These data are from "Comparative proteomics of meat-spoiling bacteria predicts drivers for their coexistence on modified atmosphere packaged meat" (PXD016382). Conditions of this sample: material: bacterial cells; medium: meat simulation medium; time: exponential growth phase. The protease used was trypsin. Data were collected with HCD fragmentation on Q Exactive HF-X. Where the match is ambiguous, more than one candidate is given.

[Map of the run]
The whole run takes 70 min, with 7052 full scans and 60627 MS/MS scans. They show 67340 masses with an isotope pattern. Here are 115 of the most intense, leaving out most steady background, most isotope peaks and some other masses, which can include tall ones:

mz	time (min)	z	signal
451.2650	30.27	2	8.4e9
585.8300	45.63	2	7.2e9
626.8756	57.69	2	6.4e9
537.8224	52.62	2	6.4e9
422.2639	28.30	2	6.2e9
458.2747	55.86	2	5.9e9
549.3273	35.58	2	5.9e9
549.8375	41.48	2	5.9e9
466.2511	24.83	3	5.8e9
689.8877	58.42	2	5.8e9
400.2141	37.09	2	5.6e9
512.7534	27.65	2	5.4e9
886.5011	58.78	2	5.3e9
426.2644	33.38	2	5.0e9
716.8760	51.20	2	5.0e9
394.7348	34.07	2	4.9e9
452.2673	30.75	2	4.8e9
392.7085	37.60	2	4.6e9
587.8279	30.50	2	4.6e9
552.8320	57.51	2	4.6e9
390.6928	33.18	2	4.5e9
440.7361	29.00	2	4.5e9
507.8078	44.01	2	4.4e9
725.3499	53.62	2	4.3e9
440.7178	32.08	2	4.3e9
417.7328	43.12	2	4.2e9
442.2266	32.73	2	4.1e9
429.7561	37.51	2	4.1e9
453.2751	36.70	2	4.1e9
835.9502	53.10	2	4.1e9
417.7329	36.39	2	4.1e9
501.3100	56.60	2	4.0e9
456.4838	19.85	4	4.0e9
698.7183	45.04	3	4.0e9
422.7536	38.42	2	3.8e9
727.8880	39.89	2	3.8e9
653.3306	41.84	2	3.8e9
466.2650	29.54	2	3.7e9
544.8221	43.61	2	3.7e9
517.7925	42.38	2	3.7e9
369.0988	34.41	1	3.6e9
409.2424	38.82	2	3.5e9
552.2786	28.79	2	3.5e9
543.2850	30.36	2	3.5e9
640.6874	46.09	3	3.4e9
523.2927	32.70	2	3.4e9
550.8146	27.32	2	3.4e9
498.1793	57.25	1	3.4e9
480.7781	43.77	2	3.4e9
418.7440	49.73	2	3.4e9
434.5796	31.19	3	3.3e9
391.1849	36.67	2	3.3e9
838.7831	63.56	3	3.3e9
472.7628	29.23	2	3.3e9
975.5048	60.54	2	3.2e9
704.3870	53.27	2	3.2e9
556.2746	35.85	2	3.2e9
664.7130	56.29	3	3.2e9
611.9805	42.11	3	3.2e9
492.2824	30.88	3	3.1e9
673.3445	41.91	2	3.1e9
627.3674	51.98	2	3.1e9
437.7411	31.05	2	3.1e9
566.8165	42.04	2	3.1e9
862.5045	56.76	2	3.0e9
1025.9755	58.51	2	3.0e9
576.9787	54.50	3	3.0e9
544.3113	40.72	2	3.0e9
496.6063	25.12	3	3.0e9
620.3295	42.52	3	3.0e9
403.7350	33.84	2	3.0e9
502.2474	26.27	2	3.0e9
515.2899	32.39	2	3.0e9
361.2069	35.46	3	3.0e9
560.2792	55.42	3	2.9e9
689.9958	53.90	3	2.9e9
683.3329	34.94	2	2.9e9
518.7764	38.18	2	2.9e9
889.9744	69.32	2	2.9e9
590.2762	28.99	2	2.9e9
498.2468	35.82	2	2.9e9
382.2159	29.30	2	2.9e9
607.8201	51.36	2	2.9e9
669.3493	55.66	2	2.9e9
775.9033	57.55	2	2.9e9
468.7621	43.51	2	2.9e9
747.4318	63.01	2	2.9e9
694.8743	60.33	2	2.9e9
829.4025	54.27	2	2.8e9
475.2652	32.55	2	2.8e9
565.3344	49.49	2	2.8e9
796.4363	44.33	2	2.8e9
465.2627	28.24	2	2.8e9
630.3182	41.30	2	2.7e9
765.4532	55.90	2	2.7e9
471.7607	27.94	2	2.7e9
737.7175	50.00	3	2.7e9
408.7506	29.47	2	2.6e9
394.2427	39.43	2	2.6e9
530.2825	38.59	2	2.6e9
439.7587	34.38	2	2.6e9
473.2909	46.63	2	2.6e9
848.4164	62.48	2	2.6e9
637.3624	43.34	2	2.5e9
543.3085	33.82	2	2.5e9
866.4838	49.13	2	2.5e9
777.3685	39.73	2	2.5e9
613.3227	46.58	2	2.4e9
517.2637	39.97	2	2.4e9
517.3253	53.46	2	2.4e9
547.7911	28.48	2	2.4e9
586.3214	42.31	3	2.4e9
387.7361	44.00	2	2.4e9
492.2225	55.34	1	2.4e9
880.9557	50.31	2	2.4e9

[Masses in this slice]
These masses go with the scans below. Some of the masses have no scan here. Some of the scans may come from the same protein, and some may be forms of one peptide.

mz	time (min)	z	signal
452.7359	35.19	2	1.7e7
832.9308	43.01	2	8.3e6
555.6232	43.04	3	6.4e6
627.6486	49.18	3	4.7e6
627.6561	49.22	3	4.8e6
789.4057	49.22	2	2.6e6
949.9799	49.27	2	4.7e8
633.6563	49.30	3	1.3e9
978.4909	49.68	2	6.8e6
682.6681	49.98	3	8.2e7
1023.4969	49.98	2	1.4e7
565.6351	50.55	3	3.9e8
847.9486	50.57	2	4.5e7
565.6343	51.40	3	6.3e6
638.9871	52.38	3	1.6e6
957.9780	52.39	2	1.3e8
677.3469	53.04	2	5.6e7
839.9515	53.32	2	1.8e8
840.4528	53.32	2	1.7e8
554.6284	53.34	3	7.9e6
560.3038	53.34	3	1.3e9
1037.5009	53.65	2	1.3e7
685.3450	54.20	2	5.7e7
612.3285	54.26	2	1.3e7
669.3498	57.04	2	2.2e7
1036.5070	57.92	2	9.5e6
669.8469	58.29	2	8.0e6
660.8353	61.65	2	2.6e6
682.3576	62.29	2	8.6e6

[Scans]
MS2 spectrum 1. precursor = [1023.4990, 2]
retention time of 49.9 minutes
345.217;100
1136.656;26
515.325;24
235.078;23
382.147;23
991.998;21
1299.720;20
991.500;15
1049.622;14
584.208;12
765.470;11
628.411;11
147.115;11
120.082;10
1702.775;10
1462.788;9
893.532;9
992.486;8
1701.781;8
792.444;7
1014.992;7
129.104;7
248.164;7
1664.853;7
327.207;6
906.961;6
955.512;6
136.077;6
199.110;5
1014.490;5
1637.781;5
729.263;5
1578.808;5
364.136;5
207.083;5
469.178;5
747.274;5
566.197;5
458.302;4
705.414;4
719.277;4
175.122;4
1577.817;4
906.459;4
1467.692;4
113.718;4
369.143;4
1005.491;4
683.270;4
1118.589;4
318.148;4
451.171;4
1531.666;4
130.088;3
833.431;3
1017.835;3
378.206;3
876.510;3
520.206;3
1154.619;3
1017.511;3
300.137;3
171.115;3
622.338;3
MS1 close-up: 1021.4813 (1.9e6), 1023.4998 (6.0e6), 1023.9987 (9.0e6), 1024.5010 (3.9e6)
Sequence: M(ox)SFSDYYSGVQHIGIPTK (confidence 0.99)
Ions assigned:
  120.08 imm. F
  129.10 y1-H2O
  130.09 y1-NH3
  136.08 imm. Y
  147.12 y1
  171.12 internal IG
  199.11 internal PT
  207.08 a2
  235.08 b2
  248.16 y2
  318.15 b3-CH4SO
  327.21 y3-H2O
  345.22 y3
  364.14 b3-H2O
  382.15 b3
  451.17 b4-H2O
  458.30 y4
  469.18 b4
  515.33 y5
  566.20 b5-H2O
  584.21 b5
  628.41 y6
  719.28 a6
  729.26 b6-H2O
  747.27 b6
  765.47 y7
  876.51 y8-NH3
  893.53 y8
  906.46 y16(2+)
  906.96 y16(2+) M+1
  991.50 precursor-CH4SO(2+)
  992.00 precursor-CH4SO(2+) M+1
  1014.49 precursor-H2O(2+)
  1014.99 precursor-NH3(2+)
  1049.62 y10
  1136.66 y11
  1299.72 y12
  1462.79 y13
  1531.67 b13
  1577.82 y14
  1578.81 y14 M+1
  1637.78 b15-CH4SO
  1664.85 y15
  1701.78 b15
  1702.78 b15 M+1

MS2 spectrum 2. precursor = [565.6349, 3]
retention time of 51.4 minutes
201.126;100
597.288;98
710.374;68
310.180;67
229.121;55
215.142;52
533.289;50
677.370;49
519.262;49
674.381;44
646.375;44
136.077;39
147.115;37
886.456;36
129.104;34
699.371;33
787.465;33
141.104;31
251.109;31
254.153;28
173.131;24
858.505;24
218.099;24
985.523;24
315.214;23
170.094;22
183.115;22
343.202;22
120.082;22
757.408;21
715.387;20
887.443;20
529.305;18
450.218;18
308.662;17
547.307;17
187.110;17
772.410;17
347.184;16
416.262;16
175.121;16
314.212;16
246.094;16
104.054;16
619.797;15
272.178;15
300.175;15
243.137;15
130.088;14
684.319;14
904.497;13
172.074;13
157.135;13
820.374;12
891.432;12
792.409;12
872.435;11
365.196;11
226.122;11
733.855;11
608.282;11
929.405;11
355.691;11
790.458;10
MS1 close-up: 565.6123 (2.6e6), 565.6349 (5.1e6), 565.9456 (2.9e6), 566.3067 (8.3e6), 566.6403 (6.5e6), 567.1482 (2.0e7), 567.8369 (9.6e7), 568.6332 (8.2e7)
Sequence: KAGDFPVGNVIFM(ox)QR (confidence 0.99)
Ions assigned:
  104.05 imm. M
  120.08 imm. F
  175.12 y1
  183.12 b2-NH3
  254.15 internal PVG
  308.66 b6(2+)
  355.69 y5(2+)
  450.22 y3
  519.26 b5
  533.29 y4-CH4SO
  597.29 y4
  646.38 y5-CH4SO
  710.37 y5
  715.39 b7
  772.41 b8
  886.46 b9
  985.52 b10

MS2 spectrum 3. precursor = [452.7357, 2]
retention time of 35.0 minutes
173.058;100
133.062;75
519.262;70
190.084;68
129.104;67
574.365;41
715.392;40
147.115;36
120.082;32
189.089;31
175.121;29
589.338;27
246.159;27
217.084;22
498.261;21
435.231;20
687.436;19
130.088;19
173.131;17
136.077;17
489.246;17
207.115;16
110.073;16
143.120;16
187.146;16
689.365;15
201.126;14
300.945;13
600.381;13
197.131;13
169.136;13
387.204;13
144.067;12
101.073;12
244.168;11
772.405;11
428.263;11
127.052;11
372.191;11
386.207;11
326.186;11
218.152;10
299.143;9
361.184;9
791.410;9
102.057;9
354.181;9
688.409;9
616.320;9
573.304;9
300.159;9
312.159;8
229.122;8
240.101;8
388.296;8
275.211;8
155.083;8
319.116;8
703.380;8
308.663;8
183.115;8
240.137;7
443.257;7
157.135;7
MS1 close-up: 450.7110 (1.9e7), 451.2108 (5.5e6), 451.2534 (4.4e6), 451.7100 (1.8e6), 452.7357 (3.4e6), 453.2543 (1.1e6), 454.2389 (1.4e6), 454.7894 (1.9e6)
Compared with scan 2, the neutral mass is about 790.43 Da lighter. Shared peaks include that scan's b5, b6(2+), b7 and b8.
Sequence: KAGDFPVGN (confidence 0.98)
Ions assigned:
  120.08 imm. F
  133.06 y1
  173.06 y2-NH3
  183.12 b2-NH3
  190.08 y2
  240.14 b3-NH3
  308.66 b6(2+)
  354.18 b4-H2O
  372.19 b4
  386.21 y4
  519.26 b5
  616.32 b6
  715.39 b7
  772.41 b8

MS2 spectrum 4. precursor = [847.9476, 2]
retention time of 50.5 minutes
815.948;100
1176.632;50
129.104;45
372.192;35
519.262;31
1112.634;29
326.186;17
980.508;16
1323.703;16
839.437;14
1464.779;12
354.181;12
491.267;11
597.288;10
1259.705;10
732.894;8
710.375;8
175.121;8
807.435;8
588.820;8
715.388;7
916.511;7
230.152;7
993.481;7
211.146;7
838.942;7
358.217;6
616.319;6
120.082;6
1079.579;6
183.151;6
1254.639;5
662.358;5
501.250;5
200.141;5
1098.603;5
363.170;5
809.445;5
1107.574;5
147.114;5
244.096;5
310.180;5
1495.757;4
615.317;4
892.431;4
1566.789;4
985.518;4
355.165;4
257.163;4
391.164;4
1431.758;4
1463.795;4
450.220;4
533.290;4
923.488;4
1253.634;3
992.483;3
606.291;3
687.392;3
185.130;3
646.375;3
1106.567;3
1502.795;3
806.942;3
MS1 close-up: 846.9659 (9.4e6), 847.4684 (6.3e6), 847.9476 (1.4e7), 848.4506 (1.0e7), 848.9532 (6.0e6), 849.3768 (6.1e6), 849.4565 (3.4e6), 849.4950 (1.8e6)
The same neutral mass as scan 2, in a different charge state. The peaks in common include that scan's b5, b7, b10, y1, y3, y4 and y5.
Sequence: KAGDFPVGNVIFM(ox)QR (confidence 0.99)
Ions assigned:
  120.08 imm. F
  175.12 y1
  200.14 b2
  244.10 internal AGD
  257.16 b3
  354.18 b4-H2O
  355.17 b4-NH3
  372.19 b4
  391.16 internal AGDF
  450.22 y3
  491.27 a5
  501.25 b5-H2O
  519.26 b5
  533.29 y4-CH4SO
  588.82 y10(2+)
  597.29 y4
  616.32 b6
  646.38 y5-CH4SO
  662.36 y11(2+)
  687.39 a7
  710.38 y5
  715.39 b7
  809.45 y6
  815.95 precursor-CH4SO(2+)
  838.94 precursor-H2O(2+)
  839.44 precursor-NH3(2+)
  916.51 y8-CH4SO
  923.49 y7
  980.51 y8
  985.52 b10
  1079.58 y9
  1098.60 b11
  1112.63 y10-CH4SO
  1176.63 y10
  1259.71 y11-CH4SO
  1323.70 y11
  1431.76 y13-CH4SO
  1495.76 y13
  1502.80 y14-CH4SO
  1566.79 y14

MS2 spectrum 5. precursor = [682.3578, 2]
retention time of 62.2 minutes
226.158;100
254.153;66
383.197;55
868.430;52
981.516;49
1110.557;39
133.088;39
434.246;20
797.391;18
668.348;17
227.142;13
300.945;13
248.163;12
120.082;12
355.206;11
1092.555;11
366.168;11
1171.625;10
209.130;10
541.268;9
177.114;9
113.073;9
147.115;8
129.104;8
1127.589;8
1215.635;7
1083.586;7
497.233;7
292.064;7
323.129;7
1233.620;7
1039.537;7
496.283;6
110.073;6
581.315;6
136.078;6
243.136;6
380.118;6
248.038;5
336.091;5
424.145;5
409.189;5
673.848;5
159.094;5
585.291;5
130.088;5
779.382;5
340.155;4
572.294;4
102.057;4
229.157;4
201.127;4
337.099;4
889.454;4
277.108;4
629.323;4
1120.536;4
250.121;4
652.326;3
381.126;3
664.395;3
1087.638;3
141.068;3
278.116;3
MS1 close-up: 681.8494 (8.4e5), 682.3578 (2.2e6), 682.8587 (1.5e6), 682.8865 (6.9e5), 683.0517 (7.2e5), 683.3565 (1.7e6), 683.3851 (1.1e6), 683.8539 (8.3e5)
Sequence: (+26)-NLEIAESFWTK (confidence 0.85)
Ions assigned:
  102.06 imm. E
  113.07 a1
  120.08 imm. F
  129.10 y1-H2O
  130.09 y1-NH3
  141.07 b1
  147.12 y1
  159.09 imm. W
  226.16 a2
  243.14 internal LE
  248.16 y2
  254.15 b2
  355.21 a3
  366.17 b3-NH3
  383.20 b3
  434.25 y3
  496.28 b4
  581.32 y4
  668.35 y5
  673.85 precursor-NH3(2+)
  779.38 y6-H2O
  797.39 y6
  868.43 y7
  981.52 y8
  1092.56 y9-H2O
  1110.56 y9

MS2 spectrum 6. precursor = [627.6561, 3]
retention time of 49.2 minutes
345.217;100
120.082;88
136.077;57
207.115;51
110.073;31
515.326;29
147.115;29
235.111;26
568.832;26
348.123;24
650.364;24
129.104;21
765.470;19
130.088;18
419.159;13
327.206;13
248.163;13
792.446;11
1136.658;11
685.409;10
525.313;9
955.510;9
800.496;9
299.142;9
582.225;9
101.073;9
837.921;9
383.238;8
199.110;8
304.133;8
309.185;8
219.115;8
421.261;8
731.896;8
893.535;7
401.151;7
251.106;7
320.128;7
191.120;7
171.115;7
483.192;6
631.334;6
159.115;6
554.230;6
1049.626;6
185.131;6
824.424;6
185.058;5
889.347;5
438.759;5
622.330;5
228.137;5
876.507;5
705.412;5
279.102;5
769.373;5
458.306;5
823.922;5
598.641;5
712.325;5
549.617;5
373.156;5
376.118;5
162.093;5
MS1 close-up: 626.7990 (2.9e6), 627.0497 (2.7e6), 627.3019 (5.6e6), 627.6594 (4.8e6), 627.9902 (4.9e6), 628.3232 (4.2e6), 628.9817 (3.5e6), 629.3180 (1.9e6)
Sequence: SFS(-h2o)DYYSGVQHIGIPTK (confidence 0.45) or SFSD(-h2o)YYSGVQHIGIPTK (confidence 0.40)
Ions assigned (first sequence):
  101.07 imm. Q
  110.07 imm. H
  120.08 imm. F
  129.10 y1-H2O
  130.09 y1-NH3
  136.08 imm. Y
  147.12 y1
  171.12 internal IG
  185.06 internal S(-h2o)D
  199.11 internal PT
  207.12 a2
  228.14 internal VQ
  235.11 b2
  248.16 y2
  251.11 internal YS
  279.10 internal DY
  304.13 b3
  327.21 y3-H2O
  345.22 y3
  348.12 internal S(-h2o)DY
  383.24 y7(2+)
  401.15 b4-H2O
  419.16 b4
  421.26 internal HIGI
  438.76 y8-NH3(2+)
  458.31 y4
  515.33 y5
  525.31 y10(2+)
  549.62 y15(3+)
  554.23 a5
  568.83 y11(2+)
  582.23 b5
  598.64 y16(3+)
  650.36 y12(2+)
  712.33 b13(2+)
  731.90 y13(2+)
  765.47 y7
  823.92 y15(2+)
  824.42 y15(2+) M+1
  876.51 y8-NH3
  889.35 b8
  893.54 y8
  1049.63 y10
  1136.66 y11

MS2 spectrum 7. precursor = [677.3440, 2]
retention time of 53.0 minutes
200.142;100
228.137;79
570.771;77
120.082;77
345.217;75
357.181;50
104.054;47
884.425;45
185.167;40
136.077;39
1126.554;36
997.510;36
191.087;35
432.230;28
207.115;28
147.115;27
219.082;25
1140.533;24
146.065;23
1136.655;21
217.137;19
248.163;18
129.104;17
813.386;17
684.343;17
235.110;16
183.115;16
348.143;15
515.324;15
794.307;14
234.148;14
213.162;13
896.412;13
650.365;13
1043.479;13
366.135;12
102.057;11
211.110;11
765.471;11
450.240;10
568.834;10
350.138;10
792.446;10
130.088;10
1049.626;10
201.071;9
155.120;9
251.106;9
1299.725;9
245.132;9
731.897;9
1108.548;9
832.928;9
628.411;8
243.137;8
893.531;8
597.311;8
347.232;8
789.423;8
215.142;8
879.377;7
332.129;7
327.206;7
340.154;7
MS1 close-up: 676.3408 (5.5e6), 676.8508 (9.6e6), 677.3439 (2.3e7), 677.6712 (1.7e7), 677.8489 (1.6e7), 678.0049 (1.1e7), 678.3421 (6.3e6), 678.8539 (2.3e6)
Sequence: NLEIAESFW(ox)TK (confidence 0.90)
Ions assigned:
  102.06 imm. E
  120.08 imm. F
  129.10 y1-H2O
  130.09 y1-NH3
  147.12 y1
  200.14 a2
  207.12 internal SF-CO
  211.11 b2-NH3
  215.14 internal LE-CO
  228.14 b2
  235.11 internal SF
  243.14 internal LE
  248.16 y2
  340.15 b3-NH3
  357.18 b3
  432.23 y3-H2O
  450.24 y3
  597.31 y4
  684.34 y5
  813.39 y6
  884.43 y7
  997.51 y8
  1108.55 y9-H2O
  1126.55 y9

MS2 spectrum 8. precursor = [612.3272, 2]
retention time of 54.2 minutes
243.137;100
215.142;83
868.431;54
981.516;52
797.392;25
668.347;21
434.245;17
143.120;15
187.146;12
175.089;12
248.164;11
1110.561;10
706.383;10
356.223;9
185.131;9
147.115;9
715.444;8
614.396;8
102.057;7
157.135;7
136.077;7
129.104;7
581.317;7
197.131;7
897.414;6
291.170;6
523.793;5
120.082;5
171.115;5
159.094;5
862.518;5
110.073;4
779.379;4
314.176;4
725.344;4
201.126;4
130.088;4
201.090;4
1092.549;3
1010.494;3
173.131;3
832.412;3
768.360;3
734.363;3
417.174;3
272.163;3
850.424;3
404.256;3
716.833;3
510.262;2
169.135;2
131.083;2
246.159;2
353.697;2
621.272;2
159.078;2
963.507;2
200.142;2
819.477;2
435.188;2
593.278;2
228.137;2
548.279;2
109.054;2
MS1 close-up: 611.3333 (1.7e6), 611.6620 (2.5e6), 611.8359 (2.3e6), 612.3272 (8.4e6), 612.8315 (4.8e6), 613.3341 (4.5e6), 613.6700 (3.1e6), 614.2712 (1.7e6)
Relative to scan 5, the neutral mass is about 140.06 Da lighter. Recurring here: scan 5's y2, y3, y4, y5, y6, y7, y8 and y9. Moved by the same mass: that scan's b3 to 243.14 (b2 here), b4 to 356.22 (b3 here).
Sequence: LEIAESFWTK (confidence 0.99)
Ions assigned:
  102.06 imm. E
  120.08 imm. F
  129.10 y1-H2O
  130.09 y1-NH3
  147.12 y1
  157.14 internal IA-CO
  159.09 imm. W
  185.13 internal IA
  201.09 internal AE
  215.14 a2
  243.14 b2
  248.16 y2
  314.18 internal EIA
  356.22 b3
  434.25 y3
  581.32 y4
  668.35 y5
  779.38 y6-H2O
  797.39 y6
  850.42 y7-H2O
  868.43 y7
  963.51 y8-H2O
  981.52 y8
  1092.55 y9-H2O
  1110.56 y9

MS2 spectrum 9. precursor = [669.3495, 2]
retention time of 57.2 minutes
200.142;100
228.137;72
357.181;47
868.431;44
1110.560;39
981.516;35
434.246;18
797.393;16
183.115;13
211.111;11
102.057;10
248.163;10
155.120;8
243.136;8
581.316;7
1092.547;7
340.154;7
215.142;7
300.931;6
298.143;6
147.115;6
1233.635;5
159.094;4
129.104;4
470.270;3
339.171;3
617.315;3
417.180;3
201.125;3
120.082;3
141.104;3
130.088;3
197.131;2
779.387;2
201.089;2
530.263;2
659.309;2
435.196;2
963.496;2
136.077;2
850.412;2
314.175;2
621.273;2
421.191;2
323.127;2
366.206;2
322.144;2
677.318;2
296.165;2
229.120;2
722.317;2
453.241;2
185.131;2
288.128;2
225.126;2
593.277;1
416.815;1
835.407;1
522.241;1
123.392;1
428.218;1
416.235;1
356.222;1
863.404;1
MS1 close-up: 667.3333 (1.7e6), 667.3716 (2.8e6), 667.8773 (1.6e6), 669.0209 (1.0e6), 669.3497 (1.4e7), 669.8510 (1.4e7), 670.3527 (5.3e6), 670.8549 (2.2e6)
Against scan 7, this peptide measures about 15.99 Da lighter. The peaks in common include that scan's b2, b3, y1 and y2. Shifted by that mass: scan 7's y3 to 434.25, y4 to 581.32, y6 to 797.39, y7 to 868.43, y8 to 981.52.
Sequence: NLEIAESFWTK (confidence 0.99)
Ions assigned:
  102.06 imm. E
  120.08 imm. F
  129.10 y1-H2O
  130.09 y1-NH3
  147.12 y1
  159.09 imm. W
  185.13 internal IA
  200.14 a2
  201.09 internal AE
  211.11 b2-NH3
  215.14 internal LE-CO
  225.13 internal LE-H2O
  228.14 b2
  243.14 internal LE
  248.16 y2
  296.17 internal EIA-H2O
  314.18 internal EIA
  339.17 b3-H2O
  340.15 b3-NH3
  356.22 internal LEI
  357.18 b3
  416.24 y3-H2O
  421.19 internal SFW
  434.25 y3
  435.20 internal AESF
  453.24 b4-NH3
  470.27 b4
  522.24 internal SFWT
  581.32 y4
  779.39 y6-H2O
  797.39 y6
  850.41 y7-H2O
  868.43 y7
  981.52 y8
  1092.55 y9-H2O
  1110.56 y9

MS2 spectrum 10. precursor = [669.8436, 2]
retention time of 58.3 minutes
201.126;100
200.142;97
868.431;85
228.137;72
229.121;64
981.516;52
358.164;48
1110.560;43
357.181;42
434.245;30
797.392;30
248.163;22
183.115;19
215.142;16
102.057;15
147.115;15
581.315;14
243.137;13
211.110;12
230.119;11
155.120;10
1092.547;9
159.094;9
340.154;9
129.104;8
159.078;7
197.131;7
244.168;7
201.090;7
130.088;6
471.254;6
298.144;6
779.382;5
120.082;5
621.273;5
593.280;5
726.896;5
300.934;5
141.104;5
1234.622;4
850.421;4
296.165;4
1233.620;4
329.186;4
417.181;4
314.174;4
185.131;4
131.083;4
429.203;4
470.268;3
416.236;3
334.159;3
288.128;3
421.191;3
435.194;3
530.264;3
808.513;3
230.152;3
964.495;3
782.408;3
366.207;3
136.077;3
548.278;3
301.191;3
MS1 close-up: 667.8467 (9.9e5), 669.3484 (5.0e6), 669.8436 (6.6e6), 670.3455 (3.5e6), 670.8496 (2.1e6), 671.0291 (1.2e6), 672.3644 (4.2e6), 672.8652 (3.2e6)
Sequence: NLEIAESFWTK at M+1 (confidence 0.50) or N(deam)LEIAESFWTK (confidence 0.40)
Ions assigned (first sequence):
  102.06 imm. E
  120.08 imm. F
  129.10 y1-H2O
  130.09 y1-NH3
  147.12 y1
  159.09 imm. W
  185.13 internal IA
  200.14 a2
  201.09 internal AE
  211.11 b2-NH3
  215.14 internal LE-CO
  228.14 b2
  230.15 y2-H2O
  243.14 internal LE
  248.16 y2
  296.17 internal EIA-H2O
  314.17 internal EIA
  329.19 a3
  334.16 internal FW
  340.15 b3-NH3
  357.18 b3
  416.24 y3-H2O
  421.19 internal SFW
  434.25 y3
  435.19 internal AESF
  470.27 b4
  581.32 y4
  779.38 y6-H2O
  797.39 y6
  850.42 y7-H2O
  868.43 y7
  964.50 y8-NH3
  981.52 y8
  1092.55 y9-H2O
  1110.56 y9

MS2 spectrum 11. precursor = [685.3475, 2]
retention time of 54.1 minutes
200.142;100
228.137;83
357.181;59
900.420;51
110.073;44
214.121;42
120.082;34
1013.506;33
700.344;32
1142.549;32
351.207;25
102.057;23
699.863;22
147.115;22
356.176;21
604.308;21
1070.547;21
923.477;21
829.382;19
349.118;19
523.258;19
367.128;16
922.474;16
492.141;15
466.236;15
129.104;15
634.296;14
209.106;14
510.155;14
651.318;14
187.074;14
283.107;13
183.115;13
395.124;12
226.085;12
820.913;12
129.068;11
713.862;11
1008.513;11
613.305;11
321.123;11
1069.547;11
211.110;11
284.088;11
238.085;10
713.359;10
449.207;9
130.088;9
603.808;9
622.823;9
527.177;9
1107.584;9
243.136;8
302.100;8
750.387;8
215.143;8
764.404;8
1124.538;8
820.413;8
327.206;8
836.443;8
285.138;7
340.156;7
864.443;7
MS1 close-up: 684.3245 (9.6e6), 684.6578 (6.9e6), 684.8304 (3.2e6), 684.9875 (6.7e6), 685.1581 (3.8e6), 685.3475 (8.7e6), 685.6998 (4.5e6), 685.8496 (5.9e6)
Compared with scan 9, the neutral mass is about 32.00 Da heavier. Shared peaks include that scan's b2, b3 and y1. Moved by the same mass: scan 9's y3 to 466.24, y4 to 613.31, y6 to 829.38, y7 to 900.42, y8 to 1013.51.
Sequence: NLEIAESFW(diox)TK (confidence 0.90)
Ions assigned:
  102.06 imm. E
  120.08 imm. F
  129.10 y1-H2O
  130.09 y1-NH3
  147.12 y1
  200.14 a2
  211.11 b2-NH3
  215.14 internal LE-CO
  228.14 b2
  243.14 internal LE
  340.16 b3-NH3
  357.18 b3
  449.21 y3-NH3
  466.24 y3
  613.31 y4
  700.34 y5
  829.38 y6
  900.42 y7
  1013.51 y8
  1124.54 y9-H2O
  1142.55 y9

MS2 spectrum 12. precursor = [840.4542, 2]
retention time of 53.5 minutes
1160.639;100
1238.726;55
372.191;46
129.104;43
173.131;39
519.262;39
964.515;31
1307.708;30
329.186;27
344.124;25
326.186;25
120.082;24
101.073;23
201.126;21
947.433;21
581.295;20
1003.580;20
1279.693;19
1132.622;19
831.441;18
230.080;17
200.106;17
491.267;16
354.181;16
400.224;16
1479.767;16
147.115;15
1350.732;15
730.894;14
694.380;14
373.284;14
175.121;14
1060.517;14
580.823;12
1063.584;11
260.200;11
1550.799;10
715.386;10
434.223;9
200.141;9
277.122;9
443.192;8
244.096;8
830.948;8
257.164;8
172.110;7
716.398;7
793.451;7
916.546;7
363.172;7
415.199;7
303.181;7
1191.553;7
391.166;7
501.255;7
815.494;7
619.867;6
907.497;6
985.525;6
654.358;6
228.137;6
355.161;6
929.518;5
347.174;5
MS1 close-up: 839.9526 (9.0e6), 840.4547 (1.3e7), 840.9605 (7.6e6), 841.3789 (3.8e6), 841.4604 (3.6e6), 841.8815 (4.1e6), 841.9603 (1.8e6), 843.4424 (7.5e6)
Sequence: KAGDFPVGNVIFMQR at M+1 (confidence 0.99)
Ions assigned:
  101.07 imm. Q
  120.08 imm. F
  175.12 y1
  200.14 b2
  244.10 internal AGD
  257.16 b3
  303.18 y2
  354.18 b4-H2O
  372.19 b4
  391.17 internal AGDF
  434.22 y3
  491.27 a5
  501.26 b5-H2O
  519.26 b5
  580.82 y10(2+)
  581.30 y4
  654.36 y11(2+)
  694.38 y5
  715.39 b7
  793.45 y6
  830.95 precursor-H2O(2+)
  831.44 precursor-NH3(2+)
  907.50 y7
  964.52 y8
  985.53 b10
  1063.58 y9
  1160.64 y10
  1307.71 y11
  1479.77 y13
  1550.80 y14

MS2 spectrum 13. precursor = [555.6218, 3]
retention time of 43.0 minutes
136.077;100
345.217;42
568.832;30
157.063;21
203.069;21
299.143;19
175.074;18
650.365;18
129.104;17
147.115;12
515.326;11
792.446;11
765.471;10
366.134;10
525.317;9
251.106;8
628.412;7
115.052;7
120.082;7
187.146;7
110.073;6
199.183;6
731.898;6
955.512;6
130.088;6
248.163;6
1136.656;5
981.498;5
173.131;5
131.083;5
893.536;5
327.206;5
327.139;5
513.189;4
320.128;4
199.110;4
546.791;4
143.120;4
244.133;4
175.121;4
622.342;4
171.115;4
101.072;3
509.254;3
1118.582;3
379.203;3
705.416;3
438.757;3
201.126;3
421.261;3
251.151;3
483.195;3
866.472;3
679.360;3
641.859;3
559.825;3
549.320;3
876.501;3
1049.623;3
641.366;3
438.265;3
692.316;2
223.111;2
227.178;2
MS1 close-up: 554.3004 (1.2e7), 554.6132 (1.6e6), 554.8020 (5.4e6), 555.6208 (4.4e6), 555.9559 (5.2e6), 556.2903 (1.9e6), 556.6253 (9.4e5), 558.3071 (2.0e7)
Compared with scan 1, this peptide measures about 381.14 Da lighter. The peaks in common include that scan's y2, y3, y5, y6, y7, y8, y10 and y11. Shifted by that mass: scan 1's b5 to 203.07 (b2 here), b6 to 366.13 (b3 here).
Sequence: SDYYSGVQHIGIPTK (confidence 0.99)
Ions assigned:
  101.07 imm. Q
  110.07 imm. H
  129.10 y1-H2O
  130.09 y1-NH3
  136.08 imm. Y
  143.12 internal IG-CO
  147.12 y1
  171.12 internal IG
  175.07 a2
  199.11 internal PT
  203.07 b2
  223.11 internal YS-CO
  244.13 internal SGV
  248.16 y2
  251.11 internal YS
  251.15 internal HI
  299.14 internal YY-CO
  327.14 internal YY
  327.21 y3-H2O
  345.22 y3
  366.13 b3
  421.26 internal HIGI
  438.27 y8-H2O(2+)
  438.76 y8-NH3(2+)
  515.33 y5
  525.32 y10(2+)
  559.83 y11-H2O(2+)
  568.83 y11(2+)
  628.41 y6
  650.37 y12(2+)
  731.90 y13(2+)
  765.47 y7
  876.50 y8-NH3
  893.54 y8
  1049.62 y10
  1136.66 y11

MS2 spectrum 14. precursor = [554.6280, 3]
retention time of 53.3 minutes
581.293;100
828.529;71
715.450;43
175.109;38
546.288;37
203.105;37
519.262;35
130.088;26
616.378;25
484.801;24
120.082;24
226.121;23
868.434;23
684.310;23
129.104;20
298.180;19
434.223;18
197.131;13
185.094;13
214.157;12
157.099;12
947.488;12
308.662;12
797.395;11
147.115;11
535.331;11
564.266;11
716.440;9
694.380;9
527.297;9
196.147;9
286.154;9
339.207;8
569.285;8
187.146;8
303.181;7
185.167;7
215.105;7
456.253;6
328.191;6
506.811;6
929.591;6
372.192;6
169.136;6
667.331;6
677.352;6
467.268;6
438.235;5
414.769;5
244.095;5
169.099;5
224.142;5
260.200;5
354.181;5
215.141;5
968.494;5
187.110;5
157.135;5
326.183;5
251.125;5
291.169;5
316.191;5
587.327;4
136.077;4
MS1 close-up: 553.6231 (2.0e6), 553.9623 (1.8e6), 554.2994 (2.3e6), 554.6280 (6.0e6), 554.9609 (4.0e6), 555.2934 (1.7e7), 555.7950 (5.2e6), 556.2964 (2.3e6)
Against scan 4, the neutral mass is about 33.02 Da lighter. Shared peaks include that scan's b4 and b5. Shifted by that mass: that scan's y8 to 947.49.
Sequence: KAGDFPVGN(-nh3)VIFMQR (confidence 0.70)
Ions assigned:
  120.08 imm. F
  244.10 internal AGD
  286.15 y2-NH3
  303.18 y2
  308.66 b6(2+)
  354.18 b4-H2O
  372.19 b4
  434.22 y3
  519.26 b5
  564.27 y4-NH3
  581.29 y4
  677.35 y5-NH3
  694.38 y5
  947.49 y8
  968.49 b10

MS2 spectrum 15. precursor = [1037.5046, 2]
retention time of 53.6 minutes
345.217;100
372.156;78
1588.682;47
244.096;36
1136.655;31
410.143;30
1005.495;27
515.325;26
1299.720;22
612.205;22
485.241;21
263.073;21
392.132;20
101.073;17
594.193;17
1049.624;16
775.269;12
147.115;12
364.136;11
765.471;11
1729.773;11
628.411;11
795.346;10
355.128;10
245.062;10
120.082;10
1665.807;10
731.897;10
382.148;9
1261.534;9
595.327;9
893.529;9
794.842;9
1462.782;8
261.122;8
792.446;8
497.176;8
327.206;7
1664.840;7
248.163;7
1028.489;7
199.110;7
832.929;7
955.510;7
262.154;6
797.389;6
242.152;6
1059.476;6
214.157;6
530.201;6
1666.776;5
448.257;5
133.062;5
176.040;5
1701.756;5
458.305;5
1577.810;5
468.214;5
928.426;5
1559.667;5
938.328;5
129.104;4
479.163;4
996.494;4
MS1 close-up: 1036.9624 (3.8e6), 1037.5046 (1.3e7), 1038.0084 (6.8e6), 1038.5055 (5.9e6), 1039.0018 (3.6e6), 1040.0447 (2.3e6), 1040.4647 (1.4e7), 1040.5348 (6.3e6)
Against scan 1, the neutral mass is about 28.01 Da heavier. The peaks in common include scan 1's y7, y8, y10, y11, y12, y13, y14 and y15. Shifted by that mass: scan 1's b5 to 612.21, b6 to 775.27, b13 to 1559.67, b15 to 1729.77.
Sequence: (fo)-M(ox)SFSDYYSGVQHIGIPTK (confidence 0.55) or M(ox)S(fo)FSDYYSGVQHIGIPTK (confidence 0.30)
Ions assigned (first sequence):
  101.07 imm. Q
  120.08 imm. F
  129.10 y1-H2O
  147.12 y1
  176.04 b1
  199.11 internal PT
  245.06 b2-H2O
  248.16 y2
  263.07 b2
  327.21 y3-H2O
  345.22 y3
  382.15 a3
  392.13 b3-H2O
  410.14 b3
  458.31 y4
  479.16 b4-H2O
  497.18 b4
  515.33 y5
  594.19 b5-H2O
  612.21 b5
  628.41 y6
  731.90 y13(2+)
  765.47 y7
  775.27 b6
  832.93 y15(2+)
  893.53 y8
  938.33 b7
  1005.50 precursor-CH4SO(2+)
  1028.49 precursor-H2O(2+)
  1049.62 y10
  1136.66 y11
  1299.72 y12
  1462.78 y13
  1559.67 b13
  1577.81 y14
  1664.84 y15
  1729.77 b15

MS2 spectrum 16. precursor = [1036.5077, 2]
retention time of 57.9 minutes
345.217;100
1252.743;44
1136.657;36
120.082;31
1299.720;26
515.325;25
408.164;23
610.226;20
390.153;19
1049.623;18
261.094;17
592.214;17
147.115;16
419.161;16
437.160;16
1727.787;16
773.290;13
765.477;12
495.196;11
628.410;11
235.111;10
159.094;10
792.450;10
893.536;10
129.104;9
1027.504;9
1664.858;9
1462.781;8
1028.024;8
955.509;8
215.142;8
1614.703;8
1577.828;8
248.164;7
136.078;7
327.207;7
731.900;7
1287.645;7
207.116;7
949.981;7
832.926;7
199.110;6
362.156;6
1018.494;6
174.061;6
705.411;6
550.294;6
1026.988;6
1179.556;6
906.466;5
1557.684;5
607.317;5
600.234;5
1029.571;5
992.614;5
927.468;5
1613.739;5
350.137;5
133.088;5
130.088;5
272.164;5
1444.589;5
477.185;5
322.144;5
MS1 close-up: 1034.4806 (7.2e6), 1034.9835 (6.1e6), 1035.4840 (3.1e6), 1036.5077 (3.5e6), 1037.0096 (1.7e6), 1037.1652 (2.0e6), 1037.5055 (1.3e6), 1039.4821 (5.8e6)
Compared with scan 1, the neutral mass is about 26.02 Da heavier. Shared peaks include scan 1's y8, y10, y11, y12, y13, y14, y15 and y16(2+). Shifted by that mass: that scan's b2 to 261.09, b3 to 408.16, b4 to 495.20, b5 to 610.23, b6 to 773.29.
Sequence: (ac)-MSFSDYYSGVQHIGIPTK (confidence 0.99)
Ions assigned:
  120.08 imm. F
  129.10 y1-H2O
  130.09 y1-NH3
  136.08 imm. Y
  147.12 y1
  174.06 b1
  199.11 internal PT
  207.12 internal SF-CO
  235.11 internal SF
  248.16 y2
  261.09 b2
  322.14 internal SFS
  327.21 y3-H2O
  345.22 y3
  350.14 internal FSD
  390.15 b3-H2O
  408.16 b3
  477.19 b4-H2O
  495.20 b4
  515.33 y5
  592.21 b5-H2O
  610.23 b5
  628.41 y6
  731.90 y13(2+)
  765.48 y7
  773.29 b6
  832.93 y15(2+)
  893.54 y8
  906.47 y16(2+)
  949.98 y17(2+)
  1027.50 precursor-H2O(2+)
  1049.62 y10
  1136.66 y11
  1299.72 y12
  1444.59 b12
  1462.78 y13
  1557.68 b13
  1577.83 y14
  1614.70 b14
  1664.86 y15
  1727.79 b15

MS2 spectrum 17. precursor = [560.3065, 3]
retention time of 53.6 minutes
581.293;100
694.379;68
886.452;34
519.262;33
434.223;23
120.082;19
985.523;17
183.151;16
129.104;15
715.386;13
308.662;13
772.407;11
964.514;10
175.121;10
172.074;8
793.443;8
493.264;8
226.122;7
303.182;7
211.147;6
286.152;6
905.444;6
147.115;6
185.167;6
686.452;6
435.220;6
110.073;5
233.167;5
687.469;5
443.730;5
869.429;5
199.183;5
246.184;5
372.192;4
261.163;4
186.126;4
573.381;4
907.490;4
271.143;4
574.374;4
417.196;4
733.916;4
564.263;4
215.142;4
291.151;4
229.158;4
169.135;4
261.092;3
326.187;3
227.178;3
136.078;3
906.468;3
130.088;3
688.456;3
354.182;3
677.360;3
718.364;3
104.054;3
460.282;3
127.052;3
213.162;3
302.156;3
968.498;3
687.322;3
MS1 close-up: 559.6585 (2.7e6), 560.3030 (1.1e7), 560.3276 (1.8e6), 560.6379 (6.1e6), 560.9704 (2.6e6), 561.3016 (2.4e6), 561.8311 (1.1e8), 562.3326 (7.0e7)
Against scan 4, this peptide measures about 15.98 Da lighter. Shared peaks include scan 4's b4, b5, b7, b10 and y1. Shifted by that mass: scan 4's y4 to 581.29, y5 to 694.38, y6 to 793.44, y7 to 907.49, y8 to 964.51.
Sequence: KAGDFPVGNVIFMQR (confidence 0.90)
Ions assigned:
  104.05 imm. M
  120.08 imm. F
  172.07 internal GN
  175.12 y1
  185.17 internal VI-CO
  213.16 internal VI
  233.17 internal IF-CO
  261.16 internal IF
  271.14 internal VGN
  286.15 y2-NH3
  291.15 y4(2+)
  303.18 y2
  308.66 b6(2+)
  354.18 b4-H2O
  372.19 b4
  417.20 y3-NH3
  434.22 y3
  435.22 b9-NH3(2+)
  443.73 b9(2+)
  493.26 b10(2+)
  519.26 b5
  564.26 y4-NH3
  581.29 y4
  694.38 y5
  715.39 b7
  772.41 b8
  793.44 y6
  869.43 b9-NH3
  886.45 b9
  907.49 y7
  964.51 y8
  968.50 b10-NH3
  985.52 b10

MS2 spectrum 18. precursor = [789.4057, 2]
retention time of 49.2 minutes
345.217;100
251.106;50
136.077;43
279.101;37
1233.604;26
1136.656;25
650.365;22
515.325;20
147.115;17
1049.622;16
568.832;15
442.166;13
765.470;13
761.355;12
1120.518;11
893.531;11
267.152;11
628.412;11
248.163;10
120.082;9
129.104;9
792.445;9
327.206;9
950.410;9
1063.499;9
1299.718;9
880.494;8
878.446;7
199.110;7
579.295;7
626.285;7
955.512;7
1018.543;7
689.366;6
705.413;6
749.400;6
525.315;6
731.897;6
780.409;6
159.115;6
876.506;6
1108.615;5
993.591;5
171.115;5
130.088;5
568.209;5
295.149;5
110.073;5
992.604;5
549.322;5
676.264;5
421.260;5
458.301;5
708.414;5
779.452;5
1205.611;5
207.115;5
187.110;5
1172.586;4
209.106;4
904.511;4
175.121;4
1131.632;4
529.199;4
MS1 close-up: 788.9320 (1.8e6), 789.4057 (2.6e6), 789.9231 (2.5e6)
Compared with scan 13, the neutral mass is about 87.05 Da lighter. Recurring here: that scan's y7, y8, y10, y10(2+), y11, y11(2+), y12(2+) and y13(2+).
Sequence: DYYSGVQHIGIPTK (confidence 0.90)
Ions assigned:
  110.07 imm. H
  129.10 y1-H2O
  130.09 y1-NH3
  136.08 imm. Y
  147.12 y1
  171.12 internal IG
  199.11 internal PT
  248.16 y2
  251.11 a2
  279.10 b2
  327.21 y3-H2O
  345.22 y3
  421.26 internal HIGI
  442.17 b3
  458.30 y4
  515.33 y5
  525.32 y10(2+)
  529.20 b4
  568.21 b5-H2O
  568.83 y11(2+)
  628.41 y6
  650.37 y12(2+)
  731.90 y13(2+)
  765.47 y7
  780.41 precursor-H2O(2+)
  876.51 y8-NH3
  893.53 y8
  950.41 b8
  992.60 y9
  1049.62 y10
  1063.50 b9
  1120.52 b10
  1136.66 y11
  1205.61 a11
  1233.60 b11
  1299.72 y12

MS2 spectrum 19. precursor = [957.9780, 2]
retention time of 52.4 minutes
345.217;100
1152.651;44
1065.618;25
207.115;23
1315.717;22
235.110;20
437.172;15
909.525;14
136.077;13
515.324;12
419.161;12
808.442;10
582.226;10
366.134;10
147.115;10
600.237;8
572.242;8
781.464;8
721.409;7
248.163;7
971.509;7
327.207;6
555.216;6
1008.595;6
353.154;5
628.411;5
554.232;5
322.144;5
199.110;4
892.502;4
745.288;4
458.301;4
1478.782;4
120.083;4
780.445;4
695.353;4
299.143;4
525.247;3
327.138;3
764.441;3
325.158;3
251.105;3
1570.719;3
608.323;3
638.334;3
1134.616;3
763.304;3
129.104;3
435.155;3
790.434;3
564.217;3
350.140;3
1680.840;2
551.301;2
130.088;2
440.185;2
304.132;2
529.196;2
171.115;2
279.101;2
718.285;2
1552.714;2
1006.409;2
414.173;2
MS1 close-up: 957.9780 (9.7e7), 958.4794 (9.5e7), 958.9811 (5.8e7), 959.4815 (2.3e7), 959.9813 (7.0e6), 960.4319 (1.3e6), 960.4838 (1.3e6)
Against scan 1, this peptide measures about 131.04 Da lighter. The peaks in common include that scan's y1, y2, y3, y4, y5 and y6.
Sequence: SFSDYYSGVQH(ox)IGIPTK (confidence 0.90)
Ions assigned:
  120.08 imm. F
  129.10 y1-H2O
  130.09 y1-NH3
  136.08 imm. Y
  147.12 y1
  171.12 internal IG
  199.11 internal PT
  207.12 a2
  235.11 b2
  248.16 y2
  251.11 internal YS
  279.10 internal DY
  299.14 internal YY-CO
  304.13 b3-H2O
  322.14 b3
  327.14 internal YY
  327.21 y3-H2O
  345.22 y3
  350.14 internal FSD
  366.13 internal SDY
  414.17 internal YYS
  419.16 b4-H2O
  437.17 b4
  458.30 y4
  515.32 y5
  529.20 internal SDYY
  572.24 a5
  582.23 b5-H2O
  600.24 b5
  628.41 y6
  745.29 b6-H2O
  763.30 b6
  764.44 y7-NH3
  781.46 y7
  892.50 y8-NH3
  909.53 y8
  1008.60 y9
  1065.62 y10
  1152.65 y11
  1315.72 y12
  1478.78 y13
  1552.71 b14-H2O
  1680.84 y15

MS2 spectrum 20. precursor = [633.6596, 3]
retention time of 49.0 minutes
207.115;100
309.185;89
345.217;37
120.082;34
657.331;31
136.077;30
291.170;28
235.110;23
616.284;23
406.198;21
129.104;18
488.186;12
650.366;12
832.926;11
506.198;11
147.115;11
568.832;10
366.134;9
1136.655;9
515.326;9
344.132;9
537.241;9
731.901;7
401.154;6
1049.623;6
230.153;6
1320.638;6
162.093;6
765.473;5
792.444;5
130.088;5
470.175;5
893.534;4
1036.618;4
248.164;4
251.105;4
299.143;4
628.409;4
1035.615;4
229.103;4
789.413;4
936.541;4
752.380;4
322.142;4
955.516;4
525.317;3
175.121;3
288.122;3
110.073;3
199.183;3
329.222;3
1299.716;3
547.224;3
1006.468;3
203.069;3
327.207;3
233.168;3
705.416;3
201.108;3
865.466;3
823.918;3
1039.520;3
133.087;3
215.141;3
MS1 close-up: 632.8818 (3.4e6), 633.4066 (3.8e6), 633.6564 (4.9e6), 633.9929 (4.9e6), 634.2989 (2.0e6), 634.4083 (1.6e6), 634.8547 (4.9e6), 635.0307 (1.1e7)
Against scan 19, this peptide measures about 15.98 Da lighter. The peaks in common include that scan's b2, b3, y1, y2, y3, y5 and y6. Moved by the same mass: scan 19's y7 to 765.47, y8 to 893.53, y10 to 1049.62, y11 to 1136.66, y12 to 1299.72.
Sequence: SFSDYYSGVQHIGIPTK (confidence 0.90)
Ions assigned:
  110.07 imm. H
  120.08 imm. F
  129.10 y1-H2O
  130.09 y1-NH3
  136.08 imm. Y
  147.12 y1
  203.07 internal SD
  207.12 a2
  230.15 y2-H2O
  235.11 b2
  248.16 y2
  251.11 internal YS
  322.14 b3
  327.21 y3-H2O
  345.22 y3
  366.13 internal SDY
  515.33 y5
  525.32 y10(2+)
  568.83 y11(2+)
  628.41 y6
  650.37 y12(2+)
  731.90 y13(2+)
  765.47 y7
  789.41 y14(2+)
  823.92 y15-H2O(2+)
  832.93 y15(2+)
  893.53 y8
  1049.62 y10
  1136.66 y11
  1299.72 y12

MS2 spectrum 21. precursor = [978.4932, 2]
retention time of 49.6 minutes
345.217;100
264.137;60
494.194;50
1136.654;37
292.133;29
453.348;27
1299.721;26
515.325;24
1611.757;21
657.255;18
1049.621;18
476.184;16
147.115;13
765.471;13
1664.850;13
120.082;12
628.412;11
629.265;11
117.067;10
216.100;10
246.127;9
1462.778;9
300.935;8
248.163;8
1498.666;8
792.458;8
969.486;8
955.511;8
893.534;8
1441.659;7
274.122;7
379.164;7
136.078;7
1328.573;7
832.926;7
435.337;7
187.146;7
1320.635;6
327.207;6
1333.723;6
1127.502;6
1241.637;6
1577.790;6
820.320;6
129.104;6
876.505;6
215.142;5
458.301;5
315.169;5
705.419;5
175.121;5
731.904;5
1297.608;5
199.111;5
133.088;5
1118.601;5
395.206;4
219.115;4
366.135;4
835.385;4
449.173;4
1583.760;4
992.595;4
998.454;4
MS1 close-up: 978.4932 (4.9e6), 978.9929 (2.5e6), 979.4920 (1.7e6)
Against scan 20, the neutral mass is about 57.01 Da heavier. Recurring here: that scan's y6, y7, y8, y10, y11, y12, y13(2+) and y15(2+). Moved by the same mass: that scan's b2 to 292.13, b3 to 379.16.
Sequence: (cam)-SFSDYYSGVQHIGIPTK (confidence 0.70)
Ions assigned:
  117.07 a1
  120.08 imm. F
  129.10 y1-H2O
  136.08 imm. Y
  147.12 y1
  199.11 internal PT
  248.16 y2
  264.14 a2
  274.12 b2-H2O
  292.13 b2
  327.21 y3-H2O
  345.22 y3
  366.14 internal SDY
  379.16 b3
  458.30 y4
  476.18 b4-H2O
  494.19 b4
  515.33 y5
  628.41 y6
  629.27 a5
  657.26 b5
  731.90 y13(2+)
  765.47 y7
  820.32 b6
  832.93 y15(2+)
  876.51 y8-NH3
  893.53 y8
  969.49 precursor-H2O(2+)
  992.60 y9
  1049.62 y10
  1136.65 y11
  1299.72 y12
  1328.57 b11
  1441.66 b12
  1462.78 y13
  1498.67 b13
  1583.76 a14
  1611.76 b14
  1664.85 y15

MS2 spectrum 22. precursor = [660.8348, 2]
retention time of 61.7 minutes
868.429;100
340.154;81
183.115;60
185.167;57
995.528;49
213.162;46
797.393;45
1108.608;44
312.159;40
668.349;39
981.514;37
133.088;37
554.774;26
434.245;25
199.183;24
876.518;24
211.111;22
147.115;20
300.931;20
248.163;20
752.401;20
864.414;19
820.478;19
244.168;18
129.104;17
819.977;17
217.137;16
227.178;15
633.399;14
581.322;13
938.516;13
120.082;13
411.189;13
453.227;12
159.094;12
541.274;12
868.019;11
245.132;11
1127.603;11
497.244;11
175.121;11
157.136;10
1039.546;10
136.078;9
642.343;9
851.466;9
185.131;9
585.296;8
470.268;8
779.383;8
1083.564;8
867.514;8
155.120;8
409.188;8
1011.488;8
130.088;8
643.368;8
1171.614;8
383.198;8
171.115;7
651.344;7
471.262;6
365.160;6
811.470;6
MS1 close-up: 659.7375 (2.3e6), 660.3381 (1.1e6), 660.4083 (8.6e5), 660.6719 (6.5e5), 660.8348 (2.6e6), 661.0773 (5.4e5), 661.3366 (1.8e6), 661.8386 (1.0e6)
Relative to scan 9, this peptide measures about 17.03 Da lighter. The peaks in common include scan 9's y1, y2, y3, y6, y7 and y8. Moved by the same mass: that scan's b2 to 211.11, b3 to 340.15.
Sequence: N(-nh3)LEIAESFWTK (confidence 0.75)
Ions assigned:
  120.08 imm. F
  129.10 y1-H2O
  130.09 y1-NH3
  147.12 y1
  157.14 internal IA-CO
  159.09 imm. W
  183.12 a2
  185.13 internal IA
  211.11 b2
  248.16 y2
  312.16 a3
  340.15 b3
  434.25 y3
  668.35 y5
  779.38 y6-H2O
  797.39 y6
  868.43 y7
  981.51 y8

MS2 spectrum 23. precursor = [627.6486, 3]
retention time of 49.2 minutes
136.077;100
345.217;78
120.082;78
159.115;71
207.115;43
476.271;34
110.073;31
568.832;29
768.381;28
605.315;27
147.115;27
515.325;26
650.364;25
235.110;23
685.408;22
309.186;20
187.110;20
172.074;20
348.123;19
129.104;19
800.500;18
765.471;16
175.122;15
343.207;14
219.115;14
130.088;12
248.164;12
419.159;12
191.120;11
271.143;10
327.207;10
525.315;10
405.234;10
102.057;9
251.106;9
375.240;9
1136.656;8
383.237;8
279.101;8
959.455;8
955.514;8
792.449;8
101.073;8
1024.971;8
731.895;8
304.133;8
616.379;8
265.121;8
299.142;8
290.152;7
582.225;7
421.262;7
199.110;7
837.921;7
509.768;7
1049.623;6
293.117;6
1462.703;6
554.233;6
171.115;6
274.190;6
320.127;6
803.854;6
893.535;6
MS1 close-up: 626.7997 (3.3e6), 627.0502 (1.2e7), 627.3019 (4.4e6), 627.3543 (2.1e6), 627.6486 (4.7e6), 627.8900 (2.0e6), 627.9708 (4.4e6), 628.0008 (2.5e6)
Sequence: SFS(-h2o)DYYSGVQHIGIPTK (confidence 0.45) or SFSD(-h2o)YYSGVQHIGIPTK (confidence 0.40)
Ions assigned (first sequence):
  101.07 imm. Q
  110.07 imm. H
  120.08 imm. F
  129.10 y1-H2O
  130.09 y1-NH3
  136.08 imm. Y
  147.12 y1
  171.12 internal IG
  199.11 internal PT
  207.12 a2
  235.11 b2
  248.16 y2
  251.11 internal YS
  279.10 internal DY
  304.13 b3
  327.21 y3-H2O
  345.22 y3
  348.12 internal S(-h2o)DY
  383.24 y7(2+)
  419.16 b4
  421.26 internal HIGI
  515.33 y5
  525.32 y10(2+)
  554.23 a5
  568.83 y11(2+)
  582.23 b5
  650.36 y12(2+)
  731.90 y13(2+)
  765.47 y7
  893.54 y8
  1049.62 y10
  1136.66 y11

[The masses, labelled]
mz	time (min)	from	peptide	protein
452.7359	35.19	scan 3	KAGDFPVGN	VOC family protein (A0AB35FXA3)
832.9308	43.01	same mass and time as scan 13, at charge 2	SDYYSGVQHIGIPTK	VOC family protein (A0AB35FXA3)
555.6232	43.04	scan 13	SDYYSGVQHIGIPTK	VOC family protein (A0AB35FXA3)
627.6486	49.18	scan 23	SFS(-h2o)DYYSGVQHIGIPTK (site uncertain)	VOC family protein (A0AB35FXA3)
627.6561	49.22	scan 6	SFS(-h2o)DYYSGVQHIGIPTK (site uncertain)	VOC family protein (A0AB35FXA3)
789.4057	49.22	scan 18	DYYSGVQHIGIPTK	VOC family protein (A0AB35FXA3)
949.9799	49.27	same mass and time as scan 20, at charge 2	SFSDYYSGVQHIGIPTK	VOC family protein (A0AB35FXA3)
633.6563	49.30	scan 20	SFSDYYSGVQHIGIPTK	VOC family protein (A0AB35FXA3)
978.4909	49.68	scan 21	(cam)-SFSDYYSGVQHIGIPTK (uncertain)	VOC family protein (A0AB35FXA3), if the peptide is right
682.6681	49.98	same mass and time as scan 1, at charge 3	M(ox)SFSDYYSGVQHIGIPTK	VOC family protein (A0AB35FXA3)
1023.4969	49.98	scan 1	M(ox)SFSDYYSGVQHIGIPTK	VOC family protein (A0AB35FXA3)
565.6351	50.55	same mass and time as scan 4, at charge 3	KAGDFPVGNVIFM(ox)QR	VOC family protein (A0AB35FXA3)
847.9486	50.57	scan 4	KAGDFPVGNVIFM(ox)QR	VOC family protein (A0AB35FXA3)
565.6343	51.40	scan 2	KAGDFPVGNVIFM(ox)QR	VOC family protein (A0AB35FXA3)
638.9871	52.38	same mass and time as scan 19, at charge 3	SFSDYYSGVQH(ox)IGIPTK	VOC family protein (A0AB35FXA3)
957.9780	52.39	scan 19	SFSDYYSGVQH(ox)IGIPTK	VOC family protein (A0AB35FXA3)
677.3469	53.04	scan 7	NLEIAESFW(ox)TK	a variant or close relative of VOC family protein (A0AB35FXA3)
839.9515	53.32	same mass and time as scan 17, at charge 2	KAGDFPVGNVIFMQR	VOC family protein (A0AB35FXA3)
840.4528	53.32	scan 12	KAGDFPVGNVIFMQR at M+1	VOC family protein (A0AB35FXA3)
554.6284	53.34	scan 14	KAGDFPVGN(-nh3)VIFMQR (uncertain)	VOC family protein (A0AB35FXA3), if the peptide is right
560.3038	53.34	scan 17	KAGDFPVGNVIFMQR	VOC family protein (A0AB35FXA3)
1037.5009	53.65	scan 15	(fo)-M(ox)SFSDYYSGVQHIGIPTK (site uncertain)	VOC family protein (A0AB35FXA3)
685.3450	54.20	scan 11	NLEIAESFW(diox)TK	a variant or close relative of VOC family protein (A0AB35FXA3)
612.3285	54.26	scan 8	LEIAESFWTK	VOC family protein (A0AB35FXA3)
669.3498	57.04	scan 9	NLEIAESFWTK	a variant or close relative of VOC family protein (A0AB35FXA3)
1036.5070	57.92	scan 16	(ac)-MSFSDYYSGVQHIGIPTK	VOC family protein (A0AB35FXA3)
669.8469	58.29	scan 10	NLEIAESFWTK at M+1 (uncertain)	a variant or close relative of VOC family protein (A0AB35FXA3)
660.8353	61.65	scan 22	N(-nh3)LEIAESFWTK (uncertain)	a variant or close relative of VOC family protein (A0AB35FXA3), if the peptide is right
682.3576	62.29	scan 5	(+26)-NLEIAESFWTK	a variant or close relative of VOC family protein (A0AB35FXA3)

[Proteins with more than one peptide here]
- Scans 1, 2, 3, 4, 5, 6, 7, 8, 9, 10, 11, 12, 13, 15, 16, 17, 18, 19, 20 and 23: 8 peptides of VOC family protein (KII88_01870, A0AB35FXA3) or of its close relatives. Scans 14, 21 and 22 may belong here too.